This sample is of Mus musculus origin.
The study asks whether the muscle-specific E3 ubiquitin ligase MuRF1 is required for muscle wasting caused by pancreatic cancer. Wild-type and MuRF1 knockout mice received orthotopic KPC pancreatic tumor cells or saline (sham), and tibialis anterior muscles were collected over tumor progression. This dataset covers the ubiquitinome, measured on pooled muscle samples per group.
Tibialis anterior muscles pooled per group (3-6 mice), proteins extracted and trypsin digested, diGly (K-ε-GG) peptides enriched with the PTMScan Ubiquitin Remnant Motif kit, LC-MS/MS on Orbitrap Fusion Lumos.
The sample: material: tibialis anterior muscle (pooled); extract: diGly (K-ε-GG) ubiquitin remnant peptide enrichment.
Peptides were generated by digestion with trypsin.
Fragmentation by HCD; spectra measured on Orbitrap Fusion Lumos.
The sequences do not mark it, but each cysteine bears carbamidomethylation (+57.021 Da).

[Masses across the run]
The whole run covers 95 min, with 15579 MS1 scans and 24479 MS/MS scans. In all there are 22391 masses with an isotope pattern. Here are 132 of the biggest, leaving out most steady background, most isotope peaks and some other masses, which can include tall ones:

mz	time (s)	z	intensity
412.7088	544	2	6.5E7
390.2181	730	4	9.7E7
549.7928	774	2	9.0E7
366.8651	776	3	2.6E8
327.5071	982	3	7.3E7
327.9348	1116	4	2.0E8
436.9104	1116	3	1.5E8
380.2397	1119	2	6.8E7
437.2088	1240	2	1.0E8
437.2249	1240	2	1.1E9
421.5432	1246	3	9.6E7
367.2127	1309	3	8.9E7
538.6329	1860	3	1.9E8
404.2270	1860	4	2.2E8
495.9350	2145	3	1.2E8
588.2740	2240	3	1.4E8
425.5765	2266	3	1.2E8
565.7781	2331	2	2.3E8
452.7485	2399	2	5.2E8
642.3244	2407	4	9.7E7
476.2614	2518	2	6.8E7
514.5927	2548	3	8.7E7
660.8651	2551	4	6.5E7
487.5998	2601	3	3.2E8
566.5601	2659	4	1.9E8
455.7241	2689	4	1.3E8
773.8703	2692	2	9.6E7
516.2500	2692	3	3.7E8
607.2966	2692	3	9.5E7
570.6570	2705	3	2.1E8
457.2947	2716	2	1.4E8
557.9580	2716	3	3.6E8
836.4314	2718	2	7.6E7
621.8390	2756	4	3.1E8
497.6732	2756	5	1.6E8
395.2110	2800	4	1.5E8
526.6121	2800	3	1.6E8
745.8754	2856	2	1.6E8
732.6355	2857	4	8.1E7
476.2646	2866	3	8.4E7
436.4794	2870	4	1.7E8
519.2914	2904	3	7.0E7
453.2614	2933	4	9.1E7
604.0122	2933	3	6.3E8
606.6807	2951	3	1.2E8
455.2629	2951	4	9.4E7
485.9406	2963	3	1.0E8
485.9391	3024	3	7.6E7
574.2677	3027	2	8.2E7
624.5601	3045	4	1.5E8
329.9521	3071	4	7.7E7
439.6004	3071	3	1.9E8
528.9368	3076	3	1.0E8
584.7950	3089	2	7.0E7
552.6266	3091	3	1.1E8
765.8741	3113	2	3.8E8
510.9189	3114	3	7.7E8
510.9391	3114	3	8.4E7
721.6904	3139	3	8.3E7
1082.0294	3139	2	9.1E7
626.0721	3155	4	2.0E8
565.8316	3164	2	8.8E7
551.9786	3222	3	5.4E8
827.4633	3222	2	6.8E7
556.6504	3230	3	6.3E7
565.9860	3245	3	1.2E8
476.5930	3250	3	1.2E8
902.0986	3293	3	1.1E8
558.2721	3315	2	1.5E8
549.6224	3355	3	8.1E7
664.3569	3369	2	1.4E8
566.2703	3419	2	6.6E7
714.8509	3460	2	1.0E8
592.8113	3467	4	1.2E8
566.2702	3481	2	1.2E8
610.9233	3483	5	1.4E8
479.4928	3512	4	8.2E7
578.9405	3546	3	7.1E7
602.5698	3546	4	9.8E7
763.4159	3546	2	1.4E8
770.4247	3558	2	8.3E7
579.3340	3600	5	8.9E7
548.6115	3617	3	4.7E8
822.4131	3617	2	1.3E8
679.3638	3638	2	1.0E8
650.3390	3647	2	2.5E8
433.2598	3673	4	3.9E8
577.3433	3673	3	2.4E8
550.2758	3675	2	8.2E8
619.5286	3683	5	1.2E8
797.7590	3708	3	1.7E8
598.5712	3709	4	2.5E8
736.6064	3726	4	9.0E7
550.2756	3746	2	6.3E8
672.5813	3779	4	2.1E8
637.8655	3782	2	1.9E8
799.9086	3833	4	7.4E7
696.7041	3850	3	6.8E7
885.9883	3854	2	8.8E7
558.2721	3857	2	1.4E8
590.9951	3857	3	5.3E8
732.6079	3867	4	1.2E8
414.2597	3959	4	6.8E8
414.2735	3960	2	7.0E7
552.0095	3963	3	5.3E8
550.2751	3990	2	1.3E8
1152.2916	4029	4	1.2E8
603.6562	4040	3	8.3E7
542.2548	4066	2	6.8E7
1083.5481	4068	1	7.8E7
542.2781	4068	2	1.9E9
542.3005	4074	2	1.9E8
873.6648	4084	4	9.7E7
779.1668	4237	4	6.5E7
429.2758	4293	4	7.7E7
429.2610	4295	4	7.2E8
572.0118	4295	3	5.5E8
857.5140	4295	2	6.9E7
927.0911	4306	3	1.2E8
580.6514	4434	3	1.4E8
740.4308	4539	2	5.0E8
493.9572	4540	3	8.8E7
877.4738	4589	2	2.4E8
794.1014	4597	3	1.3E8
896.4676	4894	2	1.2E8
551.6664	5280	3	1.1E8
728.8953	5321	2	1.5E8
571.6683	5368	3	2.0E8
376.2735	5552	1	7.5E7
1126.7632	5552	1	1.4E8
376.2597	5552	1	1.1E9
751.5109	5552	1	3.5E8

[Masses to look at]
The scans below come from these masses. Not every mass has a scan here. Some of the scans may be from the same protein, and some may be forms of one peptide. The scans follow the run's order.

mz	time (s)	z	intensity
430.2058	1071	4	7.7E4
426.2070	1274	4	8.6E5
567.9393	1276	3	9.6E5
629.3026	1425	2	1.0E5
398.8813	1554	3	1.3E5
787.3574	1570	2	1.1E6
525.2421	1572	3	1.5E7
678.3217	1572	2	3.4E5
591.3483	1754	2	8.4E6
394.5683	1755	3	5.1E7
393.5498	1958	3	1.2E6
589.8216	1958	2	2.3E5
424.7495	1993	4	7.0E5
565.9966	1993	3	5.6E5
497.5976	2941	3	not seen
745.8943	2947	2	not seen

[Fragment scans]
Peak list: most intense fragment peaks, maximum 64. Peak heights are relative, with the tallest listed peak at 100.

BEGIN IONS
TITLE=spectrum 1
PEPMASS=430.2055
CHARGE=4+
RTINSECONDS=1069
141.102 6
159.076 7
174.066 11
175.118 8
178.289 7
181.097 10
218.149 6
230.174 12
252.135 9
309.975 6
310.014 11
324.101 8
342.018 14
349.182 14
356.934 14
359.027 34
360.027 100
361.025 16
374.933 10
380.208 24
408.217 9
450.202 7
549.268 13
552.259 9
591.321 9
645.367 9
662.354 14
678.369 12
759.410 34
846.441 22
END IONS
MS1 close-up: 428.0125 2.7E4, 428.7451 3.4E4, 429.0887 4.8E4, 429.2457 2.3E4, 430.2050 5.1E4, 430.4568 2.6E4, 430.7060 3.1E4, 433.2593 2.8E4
ID: KSM[+15.9949]SVYCSPAK[+114.0429]SSR
Assignment confidence: 99%
Source protein: Sarcoplasmic/endoplasmic reticulum calcium ATPase 1 (Atp2a1, Q8R429)
Identified fragments:
  175.118 y1
  349.182 y3
  591.321 y4
  662.354 y5
  759.410 y6
  380.208 y6 2+
  846.441 y7
  450.202 b4
  549.268 b5

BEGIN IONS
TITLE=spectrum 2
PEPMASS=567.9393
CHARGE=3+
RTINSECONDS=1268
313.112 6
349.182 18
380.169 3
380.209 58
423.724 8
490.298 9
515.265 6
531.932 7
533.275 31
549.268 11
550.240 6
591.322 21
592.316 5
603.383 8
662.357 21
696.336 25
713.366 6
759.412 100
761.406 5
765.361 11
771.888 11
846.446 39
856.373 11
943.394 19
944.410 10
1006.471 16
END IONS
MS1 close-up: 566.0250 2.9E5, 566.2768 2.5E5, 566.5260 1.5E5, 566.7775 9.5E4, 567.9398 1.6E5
Against scan 1, the neutral mass is about 16.00 Da lighter. Shared peaks include scan 1's y3, y4, y5, y6, y6 2+ and y7. Shifted by that mass: that scan's b5 to 533.275.
ID: KSMSVYCSPAK[+114.0429]SSR
Assignment confidence: 99%
Source protein: Sarcoplasmic/endoplasmic reticulum calcium ATPase 1 (Atp2a1, Q8R429)
Identified fragments:
  349.182 y3
  591.322 y4
  662.357 y5
  759.412 y6
  380.209 y6 2+
  846.446 y7
  423.724 y7 2+
  1006.471 y8
  533.275 b5
  696.336 b6
  856.373 b7
  943.394 b8
  515.265 b5-H2O

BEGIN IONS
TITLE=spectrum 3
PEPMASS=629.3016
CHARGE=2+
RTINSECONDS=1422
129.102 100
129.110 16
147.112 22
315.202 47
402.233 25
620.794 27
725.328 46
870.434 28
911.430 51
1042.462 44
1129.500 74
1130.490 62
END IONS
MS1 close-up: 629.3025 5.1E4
Compared with scan 2, the neutral mass is about 444.21 Da lighter. Shifted by that mass: that scan's y4 to 147.112 (y1 here), y6 to 315.202 (y3 here), y7 to 402.233 (y4 here).
ID: KSMSVYCSPAK
Assignment confidence: 99%
Source protein: Sarcoplasmic/endoplasmic reticulum calcium ATPase 1 (Atp2a1, Q8R429)
Identified fragments:
  147.112 y1
  315.202 y3
  402.233 y4
  725.328 y6
  911.430 y8
  1042.462 y9
  1129.500 y10
  129.102 y1-H2O
  620.794 prec-NH3 2+

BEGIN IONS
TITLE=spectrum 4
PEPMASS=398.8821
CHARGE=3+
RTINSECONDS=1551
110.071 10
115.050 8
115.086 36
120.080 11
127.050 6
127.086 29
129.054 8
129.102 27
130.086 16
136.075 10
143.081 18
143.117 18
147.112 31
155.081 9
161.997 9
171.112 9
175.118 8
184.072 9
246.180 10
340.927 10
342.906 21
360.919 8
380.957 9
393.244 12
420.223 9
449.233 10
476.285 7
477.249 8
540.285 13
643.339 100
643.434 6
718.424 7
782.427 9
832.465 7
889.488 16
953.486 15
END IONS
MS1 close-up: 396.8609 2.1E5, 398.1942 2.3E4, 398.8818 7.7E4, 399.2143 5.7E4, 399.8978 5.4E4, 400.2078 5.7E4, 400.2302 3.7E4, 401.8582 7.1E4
ID: AAVGNK[+114.0429]M[+15.9949]FVK
Assignment confidence: 99%
Source protein: Sarcoplasmic/endoplasmic reticulum calcium ATPase 1 (Atp2a1, Q8R429)
Identified fragments:
  147.112 y1
  246.180 y2
  393.244 y3
  540.285 y4
  782.427 y5
  953.486 y7
  477.249 y7 2+
  143.081 b2
  129.102 y1-H2O
  130.086 y1-NH3
  476.285 y4-CH4SO
  718.424 y5-CH4SO
  832.465 y6-CH4SO
  889.488 y7-CH4SO
  115.086 a2
  120.080 imm. F

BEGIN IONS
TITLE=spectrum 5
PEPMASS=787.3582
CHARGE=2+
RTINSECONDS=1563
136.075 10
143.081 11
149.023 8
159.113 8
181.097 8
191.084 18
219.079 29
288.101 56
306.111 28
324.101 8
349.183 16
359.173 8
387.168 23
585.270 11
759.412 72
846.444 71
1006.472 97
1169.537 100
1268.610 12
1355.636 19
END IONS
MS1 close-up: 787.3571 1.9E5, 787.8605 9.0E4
Against scan 2, this peptide measures about 128.09 Da lighter. Recurring here: that scan's y3, y6, y7 and y8.
ID: SMSVYCSPAK[+114.0429]SSR
Assignment confidence: 99%
Source protein: Sarcoplasmic/endoplasmic reticulum calcium ATPase 1 (Atp2a1, Q8R429)
Identified fragments:
  349.183 y3
  759.412 y6
  846.444 y7
  1006.472 y8
  1169.537 y9
  585.270 y9 2+
  1268.610 y10
  1355.636 y11
  219.079 b2
  306.111 b3
  288.101 b3-H2O
  387.168 b4-H2O
  191.084 a2
  324.101 internal-YC
  136.075 imm. Y

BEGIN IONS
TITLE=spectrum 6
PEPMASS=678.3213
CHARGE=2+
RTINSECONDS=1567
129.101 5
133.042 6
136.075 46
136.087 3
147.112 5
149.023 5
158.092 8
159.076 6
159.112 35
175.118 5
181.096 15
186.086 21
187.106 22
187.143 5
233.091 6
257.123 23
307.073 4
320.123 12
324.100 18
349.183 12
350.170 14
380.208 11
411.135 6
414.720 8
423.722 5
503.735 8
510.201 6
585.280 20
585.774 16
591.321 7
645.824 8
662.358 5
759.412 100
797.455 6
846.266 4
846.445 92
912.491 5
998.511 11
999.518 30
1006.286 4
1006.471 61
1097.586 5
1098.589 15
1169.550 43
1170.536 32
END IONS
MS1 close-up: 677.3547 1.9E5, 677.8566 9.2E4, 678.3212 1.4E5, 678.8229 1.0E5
Relative to scan 5, this peptide measures about 218.07 Da lighter. The two peak together, so the shorter may have broken off the longer in the ion source. Recurring here: that scan's y3, y6, y7, y8, y9 and y9 2+.
ID: SVYCSPAK[+114.0429]SSR
Assignment confidence: 99%
Source protein: Sarcoplasmic/endoplasmic reticulum calcium ATPase 1 (Atp2a1, Q8R429)
Identified fragments:
  175.118 y1
  349.183 y3
  591.321 y4
  662.358 y5
  759.412 y6
  380.208 y6 2+
  846.445 y7
  423.722 y7 2+
  1006.471 y8
  503.735 y8 2+
  1169.550 y9
  585.280 y9 2+
  187.106 b2
  350.170 b3
  510.201 b4
  158.092 y1-NH3
  414.720 y7-H2O 2+
  159.112 a2
  324.100 internal-YC
  411.135 internal-YCS
  133.042 imm. C(cam)
  136.075 imm. Y

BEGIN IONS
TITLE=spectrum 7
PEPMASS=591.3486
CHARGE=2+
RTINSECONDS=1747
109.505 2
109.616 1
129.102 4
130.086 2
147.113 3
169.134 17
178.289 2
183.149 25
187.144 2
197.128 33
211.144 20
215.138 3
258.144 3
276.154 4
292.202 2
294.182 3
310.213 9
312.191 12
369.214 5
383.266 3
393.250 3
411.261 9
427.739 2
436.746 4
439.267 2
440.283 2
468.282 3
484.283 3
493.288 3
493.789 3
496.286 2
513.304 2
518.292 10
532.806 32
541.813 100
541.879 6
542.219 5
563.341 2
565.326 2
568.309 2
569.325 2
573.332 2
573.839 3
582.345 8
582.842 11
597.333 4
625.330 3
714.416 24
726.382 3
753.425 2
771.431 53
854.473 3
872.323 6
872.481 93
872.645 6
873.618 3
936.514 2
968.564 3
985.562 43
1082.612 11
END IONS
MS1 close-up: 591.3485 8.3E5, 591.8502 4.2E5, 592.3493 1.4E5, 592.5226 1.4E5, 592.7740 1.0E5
ID: VPLTGPVK[+114.0429]EK
Assignment confidence: 99%
Source protein: Sarcoplasmic/endoplasmic reticulum calcium ATPase 1 (Atp2a1, Q8R429)
Identified fragments:
  147.113 y1
  276.154 y2
  518.292 y3
  714.416 y5
  771.431 y6
  872.481 y7
  436.746 y7 2+
  985.562 y8
  493.288 y8 2+
  1082.612 y9
  541.813 y9 2+
  197.128 b2
  310.213 b3
  411.261 b4
  468.282 b5
  565.326 b6
  129.102 y1-H2O
  130.086 y1-NH3
  258.144 y2-H2O
  753.425 y6-H2O
  854.473 y7-H2O
  427.739 y7-H2O 2+
  484.283 y8-H2O 2+
  532.806 y9-H2O 2+
  292.202 b3-H2O
  393.250 b4-H2O
  169.134 a2
  383.266 a4
  440.283 a5
  582.345 prec-H2O 2+
  582.842 prec-NH3 2+
  183.149 internal-PL-CO
  187.144 internal-LT-CO
  211.144 internal-PL
  215.138 internal-LT
  294.182 internal-PLT-H2O
  312.191 internal-PLT
  369.214 internal-PLTG
  439.267 internal-PVK[+114.0429]
  496.286 internal-GPVK[+114.0429]
  568.309 internal-PVK[+114.0429]E
  493.789 y8 2+ isotope

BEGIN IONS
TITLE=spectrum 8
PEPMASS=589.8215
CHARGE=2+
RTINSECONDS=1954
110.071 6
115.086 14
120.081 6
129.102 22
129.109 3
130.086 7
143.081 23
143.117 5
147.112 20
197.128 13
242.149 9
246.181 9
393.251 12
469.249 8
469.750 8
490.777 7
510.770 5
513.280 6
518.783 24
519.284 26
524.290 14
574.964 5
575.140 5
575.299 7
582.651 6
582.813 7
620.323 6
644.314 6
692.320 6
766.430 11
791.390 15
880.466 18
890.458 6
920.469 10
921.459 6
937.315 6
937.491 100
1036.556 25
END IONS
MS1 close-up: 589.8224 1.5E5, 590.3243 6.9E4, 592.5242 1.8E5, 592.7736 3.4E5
Relative to scan 4, the neutral mass is about 16.00 Da lighter. Shared peaks include scan 4's b2, y1, y2 and y3. Moved by the same mass, divided by the ion's charge: that scan's y4 to 524.290, y5 to 766.430, y7 to 937.491, y7 2+ to 469.249.
ID: AAVGNK[+114.0429]MFVK
Assignment confidence: 99%
Source protein: Sarcoplasmic/endoplasmic reticulum calcium ATPase 1 (Atp2a1, Q8R429)
Identified fragments:
  147.112 y1
  246.181 y2
  393.251 y3
  524.290 y4
  766.430 y5
  880.466 y6
  937.491 y7
  469.249 y7 2+
  1036.556 y8
  518.783 y8 2+
  143.081 b2
  242.149 b3
  129.102 y1-H2O
  130.086 y1-NH3
  920.469 y7-NH3
  115.086 a2
  513.280 internal-VGNK[+114.0429]
  620.323 internal-K[+114.0429]MFV
  120.081 imm. F
  469.750 y7 2+ isotope
  519.284 y8 2+ isotope

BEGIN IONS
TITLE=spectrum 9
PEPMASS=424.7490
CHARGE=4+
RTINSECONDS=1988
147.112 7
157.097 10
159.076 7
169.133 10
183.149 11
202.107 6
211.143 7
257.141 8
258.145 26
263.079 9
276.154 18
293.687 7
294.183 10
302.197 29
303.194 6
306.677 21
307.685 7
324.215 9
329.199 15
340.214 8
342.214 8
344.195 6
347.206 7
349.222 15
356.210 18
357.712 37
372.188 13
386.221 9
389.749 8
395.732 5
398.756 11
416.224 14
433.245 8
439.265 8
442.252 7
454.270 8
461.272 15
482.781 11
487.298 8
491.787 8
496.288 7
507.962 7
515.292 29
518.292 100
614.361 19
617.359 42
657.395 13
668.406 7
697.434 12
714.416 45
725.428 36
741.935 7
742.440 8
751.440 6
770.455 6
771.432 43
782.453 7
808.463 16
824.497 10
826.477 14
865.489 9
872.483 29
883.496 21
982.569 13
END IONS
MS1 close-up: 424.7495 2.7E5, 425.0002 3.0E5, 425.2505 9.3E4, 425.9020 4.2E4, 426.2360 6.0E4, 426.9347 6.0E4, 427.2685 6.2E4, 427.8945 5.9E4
Relative to scan 7, this peptide measures about 514.28 Da heavier. Shared peaks include that scan's y1, y2, y3, y5, y6 and y7. Moved by the same mass: that scan's b3 to 824.497 (b8 here), b5 to 982.569 (b10 here).
ID: VGTTRVPLTGPVK[+114.0429]EK
Assignment confidence: 98%
Source protein: Sarcoplasmic/endoplasmic reticulum calcium ATPase 1 (Atp2a1, Q8R429)
Identified fragments:
  147.112 y1
  276.154 y2
  518.292 y3
  617.359 y4
  714.416 y5
  357.712 y5 2+
  771.432 y6
  386.221 y6 2+
  872.483 y7
  329.199 y8 3+
  770.455 y13 2+
  157.097 b2
  258.145 b3
  515.292 b5
  614.361 b6
  307.685 b6 2+
  356.210 b7 2+
  824.497 b8
  982.569 b10
  491.787 b10 2+
  347.206 b7-H2O 2+
  454.270 b9-H2O 2+
  482.781 b10-H2O 2+
  487.298 a5
  159.076 internal-GT
  183.149 internal-PL-CO
  211.143 internal-PL
  342.214 internal-VK[+114.0429]
  344.195 internal-K[+114.0429]E-CO
  372.188 internal-K[+114.0429]E
  416.224 internal-GTTR
  439.265 internal-PVK[+114.0429]
  496.288 internal-GPVK[+114.0429]

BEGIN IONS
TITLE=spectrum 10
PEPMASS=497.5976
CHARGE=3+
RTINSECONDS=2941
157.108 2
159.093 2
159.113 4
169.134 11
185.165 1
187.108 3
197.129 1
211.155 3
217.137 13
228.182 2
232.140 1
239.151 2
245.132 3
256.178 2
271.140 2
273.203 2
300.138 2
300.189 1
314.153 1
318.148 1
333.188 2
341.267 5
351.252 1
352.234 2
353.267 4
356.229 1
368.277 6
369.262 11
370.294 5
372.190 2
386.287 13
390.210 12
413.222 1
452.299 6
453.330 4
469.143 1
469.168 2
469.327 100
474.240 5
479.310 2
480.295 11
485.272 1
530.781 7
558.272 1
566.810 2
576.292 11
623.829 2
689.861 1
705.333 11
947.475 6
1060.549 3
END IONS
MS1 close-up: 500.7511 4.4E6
ID: IMSVIK[+114.0429]EWGTGR
Assignment confidence: 99%
Source protein: Sarcoplasmic/endoplasmic reticulum calcium ATPase 1 (Atp2a1, Q8R429)
Identified fragments:
  232.140 y2
  333.188 y3
  390.210 y4
  576.292 y5
  705.333 y6
  947.475 y7
  474.240 y7 2+
  1060.549 y8
  530.781 y8 2+
  623.829 y10 2+
  245.132 b2
  157.108 y1-H2O
  314.153 b3-H2O
  413.222 b4-H2O
  217.137 a2
  300.138 internal-MSV-H2O
  318.148 internal-MSV
  485.272 internal-IK[+114.0429]E
  159.093 imm. W

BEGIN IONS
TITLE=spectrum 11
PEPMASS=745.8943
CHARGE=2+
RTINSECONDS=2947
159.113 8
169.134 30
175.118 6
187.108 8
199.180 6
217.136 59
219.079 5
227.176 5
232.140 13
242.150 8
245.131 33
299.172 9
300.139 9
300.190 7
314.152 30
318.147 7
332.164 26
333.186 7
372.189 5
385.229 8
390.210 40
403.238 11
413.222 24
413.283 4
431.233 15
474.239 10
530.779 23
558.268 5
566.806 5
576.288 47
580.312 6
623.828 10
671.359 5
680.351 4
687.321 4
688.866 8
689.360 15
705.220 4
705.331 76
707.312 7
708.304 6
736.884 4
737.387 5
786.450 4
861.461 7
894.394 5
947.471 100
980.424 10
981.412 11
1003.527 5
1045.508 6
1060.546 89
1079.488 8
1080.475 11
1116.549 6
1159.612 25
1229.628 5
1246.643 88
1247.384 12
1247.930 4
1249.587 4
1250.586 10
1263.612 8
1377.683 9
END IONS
The same neutral mass as scan 10, at another charge and at about the same time. Shared peaks include scan 10's y4, y5, y6, y7, y7 2+, y8, y8 2+ and y10 2+.
ID: IMSVIK[+114.0429]EWGTGR
Assignment confidence: 99%
Source protein: Sarcoplasmic/endoplasmic reticulum calcium ATPase 1 (Atp2a1, Q8R429)
Identified fragments:
  175.118 y1
  232.140 y2
  333.186 y3
  390.210 y4
  576.288 y5
  705.331 y6
  947.471 y7
  474.239 y7 2+
  1060.546 y8
  530.779 y8 2+
  1159.612 y9
  580.312 y9 2+
  1246.643 y10
  623.828 y10 2+
  1377.683 y11
  689.360 y11 2+
  245.131 b2
  332.164 b3
  431.233 b4
  786.450 b6
  558.268 y5-H2O
  687.321 y6-H2O
  1229.628 y10-NH3
  680.351 y11-H2O 2+
  314.152 b3-H2O
  413.222 b4-H2O
  217.136 a2
  403.238 a4
  736.884 prec-H2O 2+
  737.387 prec-NH3 2+
  159.113 internal-SV-CO
  187.108 internal-SV
  219.079 internal-MS
  300.139 internal-MSV-H2O
  300.190 internal-SVI
  318.147 internal-MSV
  372.189 internal-K[+114.0429]E
Looks chimeric with: LQGIVSWGSGCAQK, 2+, precursor 745.87. Ions: b2 242.150, b3 299.172, y7 707.312, y9 980.424, y10 1079.488

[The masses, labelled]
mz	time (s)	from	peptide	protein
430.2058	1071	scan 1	KSM[+15.9949]SVYCSPAK[+114.0429]SSR	Atp2a1
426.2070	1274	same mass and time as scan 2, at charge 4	KSMSVYCSPAK[+114.0429]SSR	Atp2a1
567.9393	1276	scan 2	KSMSVYCSPAK[+114.0429]SSR	Atp2a1
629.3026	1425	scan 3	KSMSVYCSPAK	Atp2a1
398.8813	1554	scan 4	AAVGNK[+114.0429]M[+15.9949]FVK	Atp2a1
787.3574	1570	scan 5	SMSVYCSPAK[+114.0429]SSR	Atp2a1
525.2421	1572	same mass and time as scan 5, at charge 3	SMSVYCSPAK[+114.0429]SSR	Atp2a1
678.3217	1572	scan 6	SVYCSPAK[+114.0429]SSR	Atp2a1
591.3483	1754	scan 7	VPLTGPVK[+114.0429]EK	Atp2a1
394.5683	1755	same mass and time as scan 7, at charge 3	VPLTGPVK[+114.0429]EK	Atp2a1
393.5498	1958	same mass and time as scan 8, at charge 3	AAVGNK[+114.0429]MFVK	Atp2a1
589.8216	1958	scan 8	AAVGNK[+114.0429]MFVK	Atp2a1
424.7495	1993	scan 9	VGTTRVPLTGPVK[+114.0429]EK	Atp2a1
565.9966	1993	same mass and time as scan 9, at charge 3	VGTTRVPLTGPVK[+114.0429]EK	Atp2a1
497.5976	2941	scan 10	IMSVIK[+114.0429]EWGTGR	Atp2a1
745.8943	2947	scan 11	IMSVIK[+114.0429]EWGTGR	Atp2a1

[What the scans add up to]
- Scans 1, 2, 3, 4, 5, 6, 7, 8, 9, 10 and 11: 8 peptides of Sarcoplasmic/endoplasmic reticulum calcium ATPase 1 (Atp2a1, Q8R429). These scans cover residues 492-515 and 530-556 of its 994 residues.